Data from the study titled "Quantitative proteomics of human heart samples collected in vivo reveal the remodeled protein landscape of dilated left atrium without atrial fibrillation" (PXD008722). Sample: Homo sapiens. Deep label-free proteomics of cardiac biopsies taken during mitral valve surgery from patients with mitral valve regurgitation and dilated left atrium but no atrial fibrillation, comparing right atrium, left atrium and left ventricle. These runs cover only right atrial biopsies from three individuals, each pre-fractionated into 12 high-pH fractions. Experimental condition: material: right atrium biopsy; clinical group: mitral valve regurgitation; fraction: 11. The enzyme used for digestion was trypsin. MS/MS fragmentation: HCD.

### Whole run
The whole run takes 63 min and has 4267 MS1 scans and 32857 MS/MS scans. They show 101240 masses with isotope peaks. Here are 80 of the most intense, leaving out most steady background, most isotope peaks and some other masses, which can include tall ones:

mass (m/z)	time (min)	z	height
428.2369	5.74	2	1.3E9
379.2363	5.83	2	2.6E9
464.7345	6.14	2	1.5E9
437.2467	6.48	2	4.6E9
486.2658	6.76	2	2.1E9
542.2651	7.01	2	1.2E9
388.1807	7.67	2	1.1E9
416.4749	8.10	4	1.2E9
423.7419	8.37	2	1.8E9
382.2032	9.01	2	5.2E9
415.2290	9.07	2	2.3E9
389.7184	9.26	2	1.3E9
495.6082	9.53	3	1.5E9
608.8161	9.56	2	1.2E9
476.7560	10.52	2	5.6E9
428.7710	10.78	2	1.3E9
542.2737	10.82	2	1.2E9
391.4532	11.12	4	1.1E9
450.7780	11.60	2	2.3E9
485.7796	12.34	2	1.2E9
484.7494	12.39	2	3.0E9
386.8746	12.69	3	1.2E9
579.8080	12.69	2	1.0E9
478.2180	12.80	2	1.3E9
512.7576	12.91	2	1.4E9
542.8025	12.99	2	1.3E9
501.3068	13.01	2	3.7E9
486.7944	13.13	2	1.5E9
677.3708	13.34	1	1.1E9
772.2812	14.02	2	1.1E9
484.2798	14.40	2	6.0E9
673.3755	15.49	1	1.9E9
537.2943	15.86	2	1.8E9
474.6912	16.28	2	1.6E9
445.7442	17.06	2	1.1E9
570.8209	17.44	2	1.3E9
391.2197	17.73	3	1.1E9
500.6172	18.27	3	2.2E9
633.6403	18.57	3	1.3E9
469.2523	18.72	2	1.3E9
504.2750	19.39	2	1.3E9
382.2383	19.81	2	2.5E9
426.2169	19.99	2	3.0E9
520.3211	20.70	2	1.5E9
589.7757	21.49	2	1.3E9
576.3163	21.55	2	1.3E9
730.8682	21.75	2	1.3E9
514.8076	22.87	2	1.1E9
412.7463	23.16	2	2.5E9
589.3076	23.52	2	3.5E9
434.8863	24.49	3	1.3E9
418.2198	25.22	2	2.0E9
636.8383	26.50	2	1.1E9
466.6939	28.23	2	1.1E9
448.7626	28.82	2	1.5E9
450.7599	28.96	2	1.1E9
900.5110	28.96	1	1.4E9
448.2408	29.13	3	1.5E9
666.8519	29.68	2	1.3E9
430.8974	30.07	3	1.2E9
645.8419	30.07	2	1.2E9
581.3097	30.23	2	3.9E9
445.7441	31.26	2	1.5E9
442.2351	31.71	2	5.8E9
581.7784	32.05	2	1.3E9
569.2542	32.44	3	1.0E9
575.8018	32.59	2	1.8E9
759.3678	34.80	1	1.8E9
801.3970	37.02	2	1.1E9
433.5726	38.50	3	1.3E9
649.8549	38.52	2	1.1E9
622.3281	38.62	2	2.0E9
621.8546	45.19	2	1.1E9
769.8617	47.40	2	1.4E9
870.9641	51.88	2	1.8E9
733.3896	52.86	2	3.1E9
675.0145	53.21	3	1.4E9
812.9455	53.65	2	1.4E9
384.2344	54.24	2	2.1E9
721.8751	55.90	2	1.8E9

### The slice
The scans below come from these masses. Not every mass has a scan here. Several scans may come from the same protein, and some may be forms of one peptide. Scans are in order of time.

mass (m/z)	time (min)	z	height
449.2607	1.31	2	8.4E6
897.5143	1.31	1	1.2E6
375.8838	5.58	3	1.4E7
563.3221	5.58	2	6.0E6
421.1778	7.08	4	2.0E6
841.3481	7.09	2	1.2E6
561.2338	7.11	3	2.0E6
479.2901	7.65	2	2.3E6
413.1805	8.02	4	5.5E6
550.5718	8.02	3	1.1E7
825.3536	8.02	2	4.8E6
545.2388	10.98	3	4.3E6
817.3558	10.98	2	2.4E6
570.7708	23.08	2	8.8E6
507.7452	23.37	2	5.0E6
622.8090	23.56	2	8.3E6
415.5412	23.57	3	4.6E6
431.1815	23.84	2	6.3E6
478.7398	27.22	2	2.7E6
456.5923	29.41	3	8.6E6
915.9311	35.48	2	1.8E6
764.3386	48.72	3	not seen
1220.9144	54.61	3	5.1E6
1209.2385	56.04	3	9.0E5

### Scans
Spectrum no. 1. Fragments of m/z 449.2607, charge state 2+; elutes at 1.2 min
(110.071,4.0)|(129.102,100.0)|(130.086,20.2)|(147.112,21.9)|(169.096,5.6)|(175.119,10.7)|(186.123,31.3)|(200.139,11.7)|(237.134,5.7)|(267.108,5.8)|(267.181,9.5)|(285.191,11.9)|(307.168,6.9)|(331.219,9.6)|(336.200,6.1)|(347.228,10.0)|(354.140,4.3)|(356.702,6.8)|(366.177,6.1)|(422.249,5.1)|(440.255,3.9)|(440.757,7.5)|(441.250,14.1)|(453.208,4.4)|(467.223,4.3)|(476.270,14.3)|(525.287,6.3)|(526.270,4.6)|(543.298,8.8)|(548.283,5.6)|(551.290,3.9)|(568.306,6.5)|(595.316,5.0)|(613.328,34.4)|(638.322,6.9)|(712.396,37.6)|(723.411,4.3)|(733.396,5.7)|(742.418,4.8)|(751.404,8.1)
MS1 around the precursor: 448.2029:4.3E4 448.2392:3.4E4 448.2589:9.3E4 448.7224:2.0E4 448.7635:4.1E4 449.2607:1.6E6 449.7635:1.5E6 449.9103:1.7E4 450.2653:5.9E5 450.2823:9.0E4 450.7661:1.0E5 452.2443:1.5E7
Matched peaks:
mz,ion
110.071,immonium H
129.102,y1-H2O
130.086,y1-NH3
147.112,y1
169.096,b2-NH3
186.123,b2
237.134,int VH
267.108,int HE
267.181,b3-H2O
285.191,b3
307.168,y5++
347.228,y3
354.140,int HES
356.702,y6++
366.177,int VHE
422.249,b4
440.255,precursor-H2O++
453.208,int VHES
467.223,int HESI
476.270,y4
551.290,b5
595.316,y5-H2O
613.328,y5
638.322,b6
712.396,y6
723.411,a7
733.396,b7-H2O
751.404,b7
Match: GKVHESIK [99%]

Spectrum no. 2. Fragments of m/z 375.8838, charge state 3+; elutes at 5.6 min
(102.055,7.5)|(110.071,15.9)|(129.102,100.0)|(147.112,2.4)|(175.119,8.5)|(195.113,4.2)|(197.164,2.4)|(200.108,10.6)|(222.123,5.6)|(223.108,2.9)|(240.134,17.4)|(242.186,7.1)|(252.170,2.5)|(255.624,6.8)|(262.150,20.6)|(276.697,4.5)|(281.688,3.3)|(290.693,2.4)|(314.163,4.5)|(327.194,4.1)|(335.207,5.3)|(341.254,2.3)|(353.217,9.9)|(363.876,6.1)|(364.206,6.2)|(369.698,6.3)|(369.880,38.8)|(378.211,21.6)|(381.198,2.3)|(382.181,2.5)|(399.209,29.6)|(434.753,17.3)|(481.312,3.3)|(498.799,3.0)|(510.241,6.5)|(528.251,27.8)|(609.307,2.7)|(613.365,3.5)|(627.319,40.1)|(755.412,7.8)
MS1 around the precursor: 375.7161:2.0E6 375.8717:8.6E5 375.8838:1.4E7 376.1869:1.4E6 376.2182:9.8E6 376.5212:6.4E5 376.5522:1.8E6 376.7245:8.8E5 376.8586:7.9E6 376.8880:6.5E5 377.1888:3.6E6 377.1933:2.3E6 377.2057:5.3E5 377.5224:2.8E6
Matched peaks:
mz,ion
102.055,a1
110.071,immonium H
175.119,y1
200.108,y3++
240.134,b2-H2O
242.186,int KL
255.624,y4-H2O++
262.150,y2
290.693,b5-H2O++
314.163,y5++
341.254,int LKV
353.217,b3-H2O
369.698,y6-NH3++
369.880,precursor-H2O+++
378.211,y6++
381.198,y3-H2O
382.181,y3-NH3
399.209,y3
434.753,y7++
481.312,b4-H2O
498.799,y8++
510.241,y4-H2O
528.251,y4
609.307,y5-H2O
627.319,y5
755.412,y6
Match: EKLKVEHSR [99%]

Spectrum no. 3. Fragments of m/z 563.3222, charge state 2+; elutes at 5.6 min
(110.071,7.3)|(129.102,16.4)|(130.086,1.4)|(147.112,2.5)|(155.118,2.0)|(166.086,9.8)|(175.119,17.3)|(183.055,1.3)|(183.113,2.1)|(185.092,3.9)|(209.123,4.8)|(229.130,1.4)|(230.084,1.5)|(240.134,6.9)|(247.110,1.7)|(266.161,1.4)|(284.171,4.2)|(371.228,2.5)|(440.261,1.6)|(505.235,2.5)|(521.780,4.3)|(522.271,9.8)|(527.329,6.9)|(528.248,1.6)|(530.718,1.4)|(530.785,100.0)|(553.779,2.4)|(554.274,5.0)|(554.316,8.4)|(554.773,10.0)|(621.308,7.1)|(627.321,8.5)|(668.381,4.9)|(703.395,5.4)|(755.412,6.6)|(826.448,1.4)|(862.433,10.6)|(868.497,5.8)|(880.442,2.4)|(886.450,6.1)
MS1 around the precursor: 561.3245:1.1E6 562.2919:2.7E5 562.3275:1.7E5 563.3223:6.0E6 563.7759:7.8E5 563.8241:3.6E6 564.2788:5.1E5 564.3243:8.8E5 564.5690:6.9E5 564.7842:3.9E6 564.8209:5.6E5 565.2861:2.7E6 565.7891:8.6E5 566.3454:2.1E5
The same neutral mass as scan 2, at another charge and at about the same time. The peaks in common include scan 2's y1, y4, y5 and y6.
Matched peaks:
mz,ion
110.071,immonium H
175.119,y1
240.134,b2-H2O
371.228,b3
528.248,y4
554.316,precursor-H2O++
627.321,y5
755.412,y6
868.497,y7
Match: EKLKVEHSR [99%]

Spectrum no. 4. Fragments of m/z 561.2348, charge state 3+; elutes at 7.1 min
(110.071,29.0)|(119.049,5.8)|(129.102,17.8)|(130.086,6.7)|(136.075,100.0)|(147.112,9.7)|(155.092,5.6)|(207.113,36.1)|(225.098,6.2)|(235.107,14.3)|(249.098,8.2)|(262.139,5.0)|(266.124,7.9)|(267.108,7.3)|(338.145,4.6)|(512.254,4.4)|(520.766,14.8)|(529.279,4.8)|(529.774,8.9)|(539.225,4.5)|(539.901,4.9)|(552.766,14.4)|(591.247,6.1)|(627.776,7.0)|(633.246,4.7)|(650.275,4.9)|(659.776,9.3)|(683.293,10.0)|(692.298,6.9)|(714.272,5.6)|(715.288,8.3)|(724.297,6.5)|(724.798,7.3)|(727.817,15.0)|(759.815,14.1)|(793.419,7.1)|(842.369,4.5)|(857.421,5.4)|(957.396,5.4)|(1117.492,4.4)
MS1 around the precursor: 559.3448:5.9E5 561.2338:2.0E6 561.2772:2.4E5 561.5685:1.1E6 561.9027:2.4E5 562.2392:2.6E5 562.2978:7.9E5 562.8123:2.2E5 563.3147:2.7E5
Matched peaks:
mz,ion
110.071,immonium H
129.102,y1-H2O
130.086,y1-NH3
136.075,immonium Y
147.112,y1
207.113,a2
225.098,int HS
235.107,b2
249.098,int EH-H2O
262.139,y2
267.108,int EH
338.145,int AEH
539.901,precursor-CH4SO+++
591.247,y9++
627.776,y10-CH4SO++
650.275,y5-CH4SO
659.776,y10++
692.298,y11-CH4SO++
714.272,y5
715.288,y11-H2O++
724.297,y11++
724.798,y11++ 13C
727.817,y12-CH4SO++
759.815,y12++
842.369,y6
957.396,y7
1117.492,y9-CH4SO
Match: YAEHSHDKW(diox)SM(ox)DK [90%]

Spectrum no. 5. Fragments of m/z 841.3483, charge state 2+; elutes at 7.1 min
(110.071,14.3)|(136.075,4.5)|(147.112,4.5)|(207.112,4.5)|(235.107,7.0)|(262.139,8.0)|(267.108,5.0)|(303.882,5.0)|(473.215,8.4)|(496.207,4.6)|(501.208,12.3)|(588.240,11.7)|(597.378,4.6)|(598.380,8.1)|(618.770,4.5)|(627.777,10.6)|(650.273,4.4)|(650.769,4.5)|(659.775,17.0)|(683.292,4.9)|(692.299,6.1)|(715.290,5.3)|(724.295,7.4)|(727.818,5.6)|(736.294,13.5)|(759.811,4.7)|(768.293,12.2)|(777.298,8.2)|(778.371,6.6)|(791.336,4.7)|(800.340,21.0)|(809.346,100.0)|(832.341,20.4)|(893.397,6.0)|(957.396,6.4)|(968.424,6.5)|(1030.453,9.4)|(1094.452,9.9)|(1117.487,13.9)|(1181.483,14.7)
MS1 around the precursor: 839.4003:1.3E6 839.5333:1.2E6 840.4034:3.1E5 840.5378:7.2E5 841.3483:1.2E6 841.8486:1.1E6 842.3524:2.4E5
Same neutral mass as scan 4, at another charge and at about the same time. Shared peaks include that scan's b2, y1, y2, y7, y10++, y11++ and y12++.
Matched peaks:
mz,ion
110.071,immonium H
136.075,immonium Y
147.112,y1
207.112,a2
235.107,b2
262.139,y2
267.108,int EH
473.215,a4
496.207,y4
501.208,b4
588.240,b5
627.777,y10-CH4SO++
650.273,y5-CH4SO
650.769,y10-H2O++
659.775,y10++
692.299,y11-CH4SO++
715.290,y11-H2O++
724.295,y11++
727.818,y12-CH4SO++
759.811,y12++
768.293,b12++
778.371,y6-CH4SO
809.346,precursor-CH4SO++
832.341,precursor-H2O++
893.397,y7-CH4SO
957.396,y7
968.424,b8
1030.453,y8-CH4SO
1094.452,y8
1117.487,y9-CH4SO
1181.483,y9
Match: YAEHSHDKW(diox)SM(ox)DK [90%]

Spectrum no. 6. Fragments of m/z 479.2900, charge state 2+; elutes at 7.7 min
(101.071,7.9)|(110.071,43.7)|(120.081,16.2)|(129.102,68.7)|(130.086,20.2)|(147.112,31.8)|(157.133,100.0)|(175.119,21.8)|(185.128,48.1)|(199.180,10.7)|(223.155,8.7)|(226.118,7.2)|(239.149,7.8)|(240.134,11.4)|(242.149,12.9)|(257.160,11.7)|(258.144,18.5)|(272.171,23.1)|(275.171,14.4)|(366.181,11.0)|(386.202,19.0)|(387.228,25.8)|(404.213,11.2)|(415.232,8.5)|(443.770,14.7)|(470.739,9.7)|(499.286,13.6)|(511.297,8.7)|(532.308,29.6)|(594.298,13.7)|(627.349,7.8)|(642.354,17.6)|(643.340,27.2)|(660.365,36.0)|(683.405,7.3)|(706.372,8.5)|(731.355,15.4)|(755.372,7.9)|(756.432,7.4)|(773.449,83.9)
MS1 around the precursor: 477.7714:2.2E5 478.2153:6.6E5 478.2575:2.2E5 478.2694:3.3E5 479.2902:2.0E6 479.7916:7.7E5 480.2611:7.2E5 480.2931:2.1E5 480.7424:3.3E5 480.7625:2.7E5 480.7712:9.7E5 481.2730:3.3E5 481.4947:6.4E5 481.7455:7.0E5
Matched peaks:
mz,ion
101.071,immonium Q
129.102,y1-H2O
130.086,y1-NH3
147.112,y1
157.133,a2
185.128,b2
242.149,int LQ
257.160,y2-H2O
258.144,y2-NH3
275.171,y2
386.202,y3-H2O
387.228,y6++
404.213,y3
443.770,y7++
499.286,int LQKE
532.308,y4
642.354,y5-H2O
643.340,y5-NH3
660.365,y5
683.405,b6
773.449,y6
Match: ALLQKEQK [99%]

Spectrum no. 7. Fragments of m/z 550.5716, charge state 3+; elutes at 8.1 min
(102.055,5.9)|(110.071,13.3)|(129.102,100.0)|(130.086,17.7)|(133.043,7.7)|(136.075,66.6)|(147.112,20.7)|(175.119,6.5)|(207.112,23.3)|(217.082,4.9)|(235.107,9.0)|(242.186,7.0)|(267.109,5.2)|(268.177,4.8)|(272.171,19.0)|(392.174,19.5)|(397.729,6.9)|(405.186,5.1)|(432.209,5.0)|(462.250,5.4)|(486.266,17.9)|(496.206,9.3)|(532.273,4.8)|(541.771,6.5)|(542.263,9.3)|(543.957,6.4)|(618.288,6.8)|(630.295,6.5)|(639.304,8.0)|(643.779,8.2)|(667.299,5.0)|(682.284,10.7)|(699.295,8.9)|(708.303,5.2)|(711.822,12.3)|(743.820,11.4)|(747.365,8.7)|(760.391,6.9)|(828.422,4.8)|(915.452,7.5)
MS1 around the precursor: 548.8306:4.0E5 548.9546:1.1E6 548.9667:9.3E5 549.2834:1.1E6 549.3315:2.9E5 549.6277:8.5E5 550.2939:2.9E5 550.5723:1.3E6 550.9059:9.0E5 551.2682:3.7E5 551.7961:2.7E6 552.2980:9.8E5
Against scan 5, the neutral mass is about 31.99 Da lighter. Recurring here: that scan's b2, y1 and y4. Shifted by that mass, divided by the ion's charge: that scan's y10++ to 643.779, y11++ to 708.303, y12++ to 743.820.
Matched peaks:
mz,ion
102.055,immonium E
110.071,immonium H
129.102,y1-H2O
130.086,y1-NH3
136.075,immonium Y
147.112,y1
207.112,a2
235.107,b2
432.209,y4-CH4SO
496.206,y4
618.288,y5-CH4SO
643.779,y10++
682.284,y5
699.295,y11-H2O++
708.303,y11++
711.822,y12-CH4SO++
743.820,y12++
Match: YAEHSHDKWSM(ox)DK [99%]

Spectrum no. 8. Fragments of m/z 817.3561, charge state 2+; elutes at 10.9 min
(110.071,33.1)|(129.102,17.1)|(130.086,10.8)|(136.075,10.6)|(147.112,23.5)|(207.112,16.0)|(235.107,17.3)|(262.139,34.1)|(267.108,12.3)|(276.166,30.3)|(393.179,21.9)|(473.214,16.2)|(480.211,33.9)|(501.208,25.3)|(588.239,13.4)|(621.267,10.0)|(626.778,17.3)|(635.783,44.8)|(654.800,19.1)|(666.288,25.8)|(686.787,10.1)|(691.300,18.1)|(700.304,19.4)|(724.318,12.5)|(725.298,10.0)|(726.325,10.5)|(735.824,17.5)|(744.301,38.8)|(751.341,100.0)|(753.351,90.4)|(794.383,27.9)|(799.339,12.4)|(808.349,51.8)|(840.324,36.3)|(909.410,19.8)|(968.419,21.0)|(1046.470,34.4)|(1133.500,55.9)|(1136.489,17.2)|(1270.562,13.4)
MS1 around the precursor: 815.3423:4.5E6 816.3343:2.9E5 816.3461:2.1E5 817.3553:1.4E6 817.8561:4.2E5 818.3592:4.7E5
Against scan 7, the neutral mass is about 16.00 Da lighter. Recurring here: that scan's b2 and y1. Moved by the same mass, divided by the ion's charge: scan 7's y4 to 480.211, y5 to 666.288, y10++ to 635.783, y11++ to 700.304, y12++ to 735.824.
Matched peaks:
mz,ion
110.071,immonium H
129.102,y1-H2O
130.086,y1-NH3
136.075,immonium Y
147.112,y1
207.112,a2
235.107,b2
262.139,y2
267.108,int EH
393.179,y3
473.214,a4
480.211,y4
501.208,b4
588.239,b5
621.267,b10++
626.778,y10-H2O++
635.783,y10++
666.288,y5
686.787,b11++
691.300,y11-H2O++
700.304,y11++
725.298,b6
735.824,y12++
744.301,b12++
794.383,y6
808.349,precursor-H2O++
840.324,b7
909.410,y7
968.419,b8
1046.470,y8
1133.500,y9
1136.489,b9-H2O
1270.562,y10
Match: YAEHSHDKWSMDK [99%]

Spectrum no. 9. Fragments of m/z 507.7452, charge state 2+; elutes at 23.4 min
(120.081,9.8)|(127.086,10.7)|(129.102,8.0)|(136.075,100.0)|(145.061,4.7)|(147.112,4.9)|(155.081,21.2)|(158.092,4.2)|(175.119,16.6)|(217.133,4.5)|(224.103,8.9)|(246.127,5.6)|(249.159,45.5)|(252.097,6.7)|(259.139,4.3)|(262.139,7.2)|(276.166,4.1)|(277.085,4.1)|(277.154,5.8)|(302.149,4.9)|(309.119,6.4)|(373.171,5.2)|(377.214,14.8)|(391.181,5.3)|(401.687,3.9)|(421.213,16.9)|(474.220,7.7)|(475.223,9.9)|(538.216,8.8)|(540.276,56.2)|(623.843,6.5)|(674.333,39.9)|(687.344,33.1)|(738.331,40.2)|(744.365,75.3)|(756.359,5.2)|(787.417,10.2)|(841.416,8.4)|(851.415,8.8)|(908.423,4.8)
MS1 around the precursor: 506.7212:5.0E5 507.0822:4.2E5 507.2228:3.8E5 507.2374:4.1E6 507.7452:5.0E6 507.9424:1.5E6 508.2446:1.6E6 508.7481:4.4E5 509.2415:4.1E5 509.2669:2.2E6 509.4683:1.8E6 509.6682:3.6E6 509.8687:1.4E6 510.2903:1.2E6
Matched peaks:
mz,ion
129.102,y1-H2O
136.075,immonium Y
147.112,y1
249.159,a2
262.139,y2
277.154,b2
373.171,y3-H2O
391.181,y3
474.220,y4-CH4SO
538.216,y4
674.333,y6-CH4SO
738.331,y6
787.417,y7-CH4SO
851.415,y7
Match: YLSLM(ox)EDK [99%]
Probable second peptide in the scan: DGPGFYTTR, 2+, precursor 507.24. Ions: y1 175.119, y2 276.166, y3 377.214, y4 540.276, y5 687.344, y6 744.365, y7 841.416

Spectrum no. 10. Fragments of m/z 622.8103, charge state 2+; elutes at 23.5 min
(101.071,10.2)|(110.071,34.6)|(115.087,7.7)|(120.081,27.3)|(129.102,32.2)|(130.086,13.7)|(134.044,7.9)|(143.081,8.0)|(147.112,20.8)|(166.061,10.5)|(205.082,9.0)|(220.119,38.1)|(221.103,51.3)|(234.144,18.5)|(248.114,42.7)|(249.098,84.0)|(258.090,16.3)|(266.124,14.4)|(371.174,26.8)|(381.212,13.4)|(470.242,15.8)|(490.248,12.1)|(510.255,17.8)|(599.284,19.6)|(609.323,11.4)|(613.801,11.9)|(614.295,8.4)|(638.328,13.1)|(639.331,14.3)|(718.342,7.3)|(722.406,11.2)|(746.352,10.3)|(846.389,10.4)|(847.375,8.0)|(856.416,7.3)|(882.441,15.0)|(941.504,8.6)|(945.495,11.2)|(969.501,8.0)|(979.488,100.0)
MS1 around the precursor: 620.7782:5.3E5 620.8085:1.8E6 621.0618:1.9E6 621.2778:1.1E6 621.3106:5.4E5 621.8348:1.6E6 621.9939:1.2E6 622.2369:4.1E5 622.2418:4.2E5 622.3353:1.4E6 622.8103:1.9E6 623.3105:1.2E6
Matched peaks:
mz,ion
101.071,a1
110.071,immonium H
120.081,immonium F
129.102,y1-H2O
130.086,y1-NH3
147.112,y1
234.144,y2
248.114,b2-H2O
249.098,b2-NH3
258.090,int PC(cam)
266.124,b2
371.174,int PC(cam)L
381.212,y3
470.242,int PC(cam)LV
490.248,y8++
510.255,y4
599.284,int PC(cam)LVE
609.323,y5
613.801,precursor-H2O++
614.295,precursor-NH3++
722.406,y6
746.352,int PC(cam)LVEF
846.389,b7-H2O
847.375,b7-NH3
882.441,y7
979.488,y8
Match: QHPC(cam)LVEFSK [99%]

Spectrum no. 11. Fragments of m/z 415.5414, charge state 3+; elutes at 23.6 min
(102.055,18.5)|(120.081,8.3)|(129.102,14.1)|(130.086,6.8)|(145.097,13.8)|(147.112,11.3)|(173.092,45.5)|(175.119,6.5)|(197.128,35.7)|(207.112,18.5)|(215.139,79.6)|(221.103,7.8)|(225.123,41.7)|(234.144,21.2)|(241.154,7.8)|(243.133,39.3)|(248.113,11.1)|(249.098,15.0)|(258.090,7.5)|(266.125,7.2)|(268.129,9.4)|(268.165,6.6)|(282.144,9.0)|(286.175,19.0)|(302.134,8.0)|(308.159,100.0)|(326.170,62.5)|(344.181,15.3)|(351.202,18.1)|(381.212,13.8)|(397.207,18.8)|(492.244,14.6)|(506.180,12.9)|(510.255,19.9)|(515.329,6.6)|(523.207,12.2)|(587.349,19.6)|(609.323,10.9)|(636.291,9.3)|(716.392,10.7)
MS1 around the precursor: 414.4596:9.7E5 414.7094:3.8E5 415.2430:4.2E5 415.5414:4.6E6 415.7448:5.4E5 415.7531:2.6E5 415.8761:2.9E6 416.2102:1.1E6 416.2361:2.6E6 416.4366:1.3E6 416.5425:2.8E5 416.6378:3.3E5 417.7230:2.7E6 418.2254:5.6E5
The same neutral mass as scan 10, at another charge and at about the same time. The peaks in common include that scan's b2, y1, y2, y3, y4 and y5.
Matched peaks:
mz,ion
102.055,immonium E
120.081,immonium F
129.102,y1-H2O
130.086,y1-NH3
147.112,y1
234.144,y2
248.113,b2-H2O
249.098,b2-NH3
266.125,b2
381.212,y3
492.244,y4-H2O
506.180,b4-NH3
510.255,y4
523.207,b4
609.323,y5
636.291,b5
Match: QHPC(cam)LVEFSK [99%]

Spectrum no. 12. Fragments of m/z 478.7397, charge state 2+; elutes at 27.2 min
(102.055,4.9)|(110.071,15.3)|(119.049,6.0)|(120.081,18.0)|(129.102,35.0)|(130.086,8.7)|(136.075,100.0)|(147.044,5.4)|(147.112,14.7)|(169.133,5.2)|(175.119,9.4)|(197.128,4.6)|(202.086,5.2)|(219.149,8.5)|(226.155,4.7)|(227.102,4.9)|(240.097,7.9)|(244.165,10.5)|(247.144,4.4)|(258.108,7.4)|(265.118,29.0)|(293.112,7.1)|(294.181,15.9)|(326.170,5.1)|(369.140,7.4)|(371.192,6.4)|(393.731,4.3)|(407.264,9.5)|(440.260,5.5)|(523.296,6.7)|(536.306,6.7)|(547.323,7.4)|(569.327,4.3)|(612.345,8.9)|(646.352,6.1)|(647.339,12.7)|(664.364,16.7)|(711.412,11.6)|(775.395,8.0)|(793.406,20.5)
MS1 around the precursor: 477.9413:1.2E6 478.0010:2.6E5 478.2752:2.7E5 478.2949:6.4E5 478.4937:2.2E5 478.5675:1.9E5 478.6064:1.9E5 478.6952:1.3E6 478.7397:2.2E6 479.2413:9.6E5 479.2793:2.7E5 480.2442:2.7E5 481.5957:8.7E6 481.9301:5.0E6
Matched peaks:
mz,ion
102.055,immonium E
120.081,immonium F
129.102,y1-H2O
130.086,y1-NH3
136.075,immonium Y
147.112,y1
240.097,int EQ-H2O
258.108,int EQ
265.118,a2
293.112,b2
294.181,y2
371.192,int QEL
407.264,y3
536.306,y4
646.352,y5-H2O
647.339,y5-NH3
664.364,y5
775.395,y6-H2O
793.406,y6
Match: YEQELFK [99%]

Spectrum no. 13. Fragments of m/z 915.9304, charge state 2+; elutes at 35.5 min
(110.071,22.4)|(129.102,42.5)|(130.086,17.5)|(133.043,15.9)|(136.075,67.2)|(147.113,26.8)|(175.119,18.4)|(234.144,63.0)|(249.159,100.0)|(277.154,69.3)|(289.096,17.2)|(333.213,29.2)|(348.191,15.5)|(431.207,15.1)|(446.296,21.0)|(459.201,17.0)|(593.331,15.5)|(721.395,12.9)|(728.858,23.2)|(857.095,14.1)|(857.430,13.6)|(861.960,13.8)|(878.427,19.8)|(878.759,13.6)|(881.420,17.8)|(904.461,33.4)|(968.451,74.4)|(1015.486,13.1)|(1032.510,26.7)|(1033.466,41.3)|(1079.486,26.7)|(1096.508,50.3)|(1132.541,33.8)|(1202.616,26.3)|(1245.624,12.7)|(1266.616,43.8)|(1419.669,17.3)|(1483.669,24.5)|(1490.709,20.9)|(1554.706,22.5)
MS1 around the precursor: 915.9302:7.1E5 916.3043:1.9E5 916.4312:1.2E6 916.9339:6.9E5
Matched peaks:
mz,ion
129.102,y1-H2O
130.086,y1-NH3
133.043,immonium C(cam)
136.075,immonium Y
147.113,y1
234.144,y2
249.159,a2
277.154,b2
289.096,int C(cam)Q
333.213,y3
348.191,b3
446.296,y4
459.201,int C(cam)GLQ
593.331,y5
721.395,y6
881.420,y7
968.451,y8
1032.510,y9-CH4SO
1079.486,y9-NH3
1096.508,y9
1202.616,y11-CH4SO
1266.616,y11
1419.669,y13-CH4SO
1483.669,y13
1490.709,y14-CH4SO
1554.706,y14
Match: YLAGC(cam)GLQSC(cam)QM(ox)LVSK [99%]

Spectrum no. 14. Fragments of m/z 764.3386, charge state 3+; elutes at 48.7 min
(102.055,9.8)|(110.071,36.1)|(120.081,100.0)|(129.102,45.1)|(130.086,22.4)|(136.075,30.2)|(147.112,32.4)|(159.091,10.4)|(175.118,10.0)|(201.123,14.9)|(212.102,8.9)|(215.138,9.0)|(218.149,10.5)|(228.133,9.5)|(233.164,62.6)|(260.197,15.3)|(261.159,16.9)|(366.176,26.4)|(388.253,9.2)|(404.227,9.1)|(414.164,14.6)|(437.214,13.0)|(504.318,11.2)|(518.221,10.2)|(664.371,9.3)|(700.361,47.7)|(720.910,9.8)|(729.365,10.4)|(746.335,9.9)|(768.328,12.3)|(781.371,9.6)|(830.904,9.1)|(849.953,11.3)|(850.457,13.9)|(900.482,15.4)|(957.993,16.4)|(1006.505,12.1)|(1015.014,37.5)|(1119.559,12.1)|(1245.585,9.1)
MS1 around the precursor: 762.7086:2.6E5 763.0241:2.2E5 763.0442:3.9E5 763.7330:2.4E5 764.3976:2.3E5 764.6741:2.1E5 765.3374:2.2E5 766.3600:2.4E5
Matched peaks:
mz,ion
102.055,immonium E
110.071,immonium H
129.102,y1-H2O
130.086,y1-NH3
136.075,immonium Y
147.112,y1
159.091,immonium W
201.123,a2
218.149,y2
366.176,b3
404.227,y3
437.214,b4
768.328,b7
1245.585,y10
Match: DLHAMAEMM(ox)AENYHNIWAK [50%]; or DLHAMAEM(ox)MAENYHNIWAK [35%]

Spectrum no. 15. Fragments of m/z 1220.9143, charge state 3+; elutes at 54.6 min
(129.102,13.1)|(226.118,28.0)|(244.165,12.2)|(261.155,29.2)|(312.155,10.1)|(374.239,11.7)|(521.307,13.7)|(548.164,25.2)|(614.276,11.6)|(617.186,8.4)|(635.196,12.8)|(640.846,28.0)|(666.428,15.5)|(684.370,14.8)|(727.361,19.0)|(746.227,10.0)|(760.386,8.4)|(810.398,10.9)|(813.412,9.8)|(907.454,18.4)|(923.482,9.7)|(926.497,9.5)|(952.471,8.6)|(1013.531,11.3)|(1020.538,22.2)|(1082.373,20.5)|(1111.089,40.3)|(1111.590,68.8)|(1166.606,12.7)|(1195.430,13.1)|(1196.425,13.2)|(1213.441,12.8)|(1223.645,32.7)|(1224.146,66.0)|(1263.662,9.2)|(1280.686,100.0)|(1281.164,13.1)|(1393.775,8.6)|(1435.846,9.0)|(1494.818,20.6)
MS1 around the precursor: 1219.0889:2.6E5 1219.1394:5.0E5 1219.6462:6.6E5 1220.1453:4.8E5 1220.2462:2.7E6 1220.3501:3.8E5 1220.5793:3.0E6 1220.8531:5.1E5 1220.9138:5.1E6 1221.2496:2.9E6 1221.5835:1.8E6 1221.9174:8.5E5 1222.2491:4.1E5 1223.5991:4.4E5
Matched peaks:
mz,ion
129.102,y1-H2O
226.118,int PQ
261.155,y2
312.155,int PVD
374.239,y3
521.307,y4
548.164,b5-NH3
614.276,int PVDTSN
635.196,b6-NH3
640.846,y10++
684.370,y5
760.386,int PEKLEY
813.412,y6
926.497,y7
1082.373,b10-NH3
1111.089,y19++
1111.590,y19++ 13C
1166.606,y9-NH3
1195.430,b11-H2O
1196.425,b11-NH3
1213.441,b11
1223.645,y21++
1224.146,y21++ 13C
1263.662,y10-NH3
1280.686,y10
1393.775,y11
1494.818,y12
Match: QSSM(ox)DSEGNFNPQPVDTSNITIPEKLEYFINK selected as M+2 [85%]

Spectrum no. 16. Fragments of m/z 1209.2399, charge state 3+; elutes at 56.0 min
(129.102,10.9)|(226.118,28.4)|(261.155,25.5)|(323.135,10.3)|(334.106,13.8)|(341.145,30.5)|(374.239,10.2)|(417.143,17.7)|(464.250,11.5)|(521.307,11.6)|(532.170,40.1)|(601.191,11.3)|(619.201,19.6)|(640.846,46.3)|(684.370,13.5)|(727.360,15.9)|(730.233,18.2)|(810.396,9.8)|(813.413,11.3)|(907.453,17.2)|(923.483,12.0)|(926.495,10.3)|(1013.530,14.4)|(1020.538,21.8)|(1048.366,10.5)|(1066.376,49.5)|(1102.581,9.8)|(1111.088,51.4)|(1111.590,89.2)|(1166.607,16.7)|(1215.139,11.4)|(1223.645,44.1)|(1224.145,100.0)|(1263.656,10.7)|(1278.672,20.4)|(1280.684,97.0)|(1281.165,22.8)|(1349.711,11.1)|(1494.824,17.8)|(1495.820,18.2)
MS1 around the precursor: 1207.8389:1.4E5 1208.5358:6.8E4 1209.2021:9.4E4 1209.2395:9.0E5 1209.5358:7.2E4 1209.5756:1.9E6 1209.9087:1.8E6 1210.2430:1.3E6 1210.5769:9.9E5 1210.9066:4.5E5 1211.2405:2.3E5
Matched peaks:
mz,ion
129.102,y1-H2O
226.118,int PQ
261.155,y2
334.106,int SMD
374.239,y3
417.143,b4
521.307,y4
532.170,b5
601.191,b6-H2O
619.201,b6
640.846,y10++
684.370,y5
730.233,b7-H2O
813.413,y6
926.495,y7
1048.366,b10-H2O
1066.376,b10
1102.581,y19-NH3++
1111.088,y19++
1111.590,y19++ 13C
1166.607,y9-NH3
1215.139,y21-NH3++
1223.645,y21++
1224.145,y21++ 13C
1263.656,y10-NH3
1280.684,y10
1494.824,y12
1495.820,y12 13C
Match: (pyro)-QSSMDSEGNFNPQPVDTSNITIPEKLEYFINK [90%]

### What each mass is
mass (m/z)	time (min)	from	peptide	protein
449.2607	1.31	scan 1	GKVHESIK	RYR2
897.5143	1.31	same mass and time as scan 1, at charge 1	GKVHESIK	RYR2
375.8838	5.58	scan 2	EKLKVEHSR	RYR2
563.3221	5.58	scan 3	EKLKVEHSR	RYR2
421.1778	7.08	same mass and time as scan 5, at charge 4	YAEHSHDKW(diox)SM(ox)DK	RYR2
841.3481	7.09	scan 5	YAEHSHDKW(diox)SM(ox)DK	RYR2
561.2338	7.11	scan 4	YAEHSHDKW(diox)SM(ox)DK	RYR2
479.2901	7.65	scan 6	ALLQKEQK	PHLDB1
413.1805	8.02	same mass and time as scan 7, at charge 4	YAEHSHDKWSM(ox)DK	RYR2
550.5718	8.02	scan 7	YAEHSHDKWSM(ox)DK	RYR2
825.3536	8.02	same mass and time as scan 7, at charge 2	YAEHSHDKWSM(ox)DK	RYR2
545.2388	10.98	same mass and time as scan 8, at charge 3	YAEHSHDKWSMDK	RYR2
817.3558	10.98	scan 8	YAEHSHDKWSMDK	RYR2
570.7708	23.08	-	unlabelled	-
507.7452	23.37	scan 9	YLSLM(ox)EDK	RYR2
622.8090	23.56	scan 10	QHPC(cam)LVEFSK	RYR2 (or a close relative)
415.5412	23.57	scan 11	QHPC(cam)LVEFSK	RYR2 (or a close relative)
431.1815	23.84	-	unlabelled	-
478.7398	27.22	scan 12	YEQELFK	RYR2
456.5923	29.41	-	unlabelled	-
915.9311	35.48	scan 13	YLAGC(cam)GLQSC(cam)QM(ox)LVSK	RYR2
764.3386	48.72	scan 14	DLHAMAEMM(ox)AENYHNIWAK (site uncertain)	RYR2
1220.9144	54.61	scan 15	QSSM(ox)DSEGNFNPQPVDTSNITIPEKLEYFINK selected as M+2	RYR2
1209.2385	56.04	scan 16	(pyro)-QSSMDSEGNFNPQPVDTSNITIPEKLEYFINK	RYR2

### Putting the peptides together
- Scans 1, 2, 3, 4, 5, 7, 8, 9, 10, 11, 12, 13, 14, 15 and 16: 9 peptides of Ryanodine receptor 2 (RYR2, Q92736). These scans cover residues 305-312, 830-838, 914-923, 1474-1481, 2268-2283, 2657-2663, 2692-2736 and 2836-2854 of its 4967 residues. 1 of the peptides could also come from a close relative.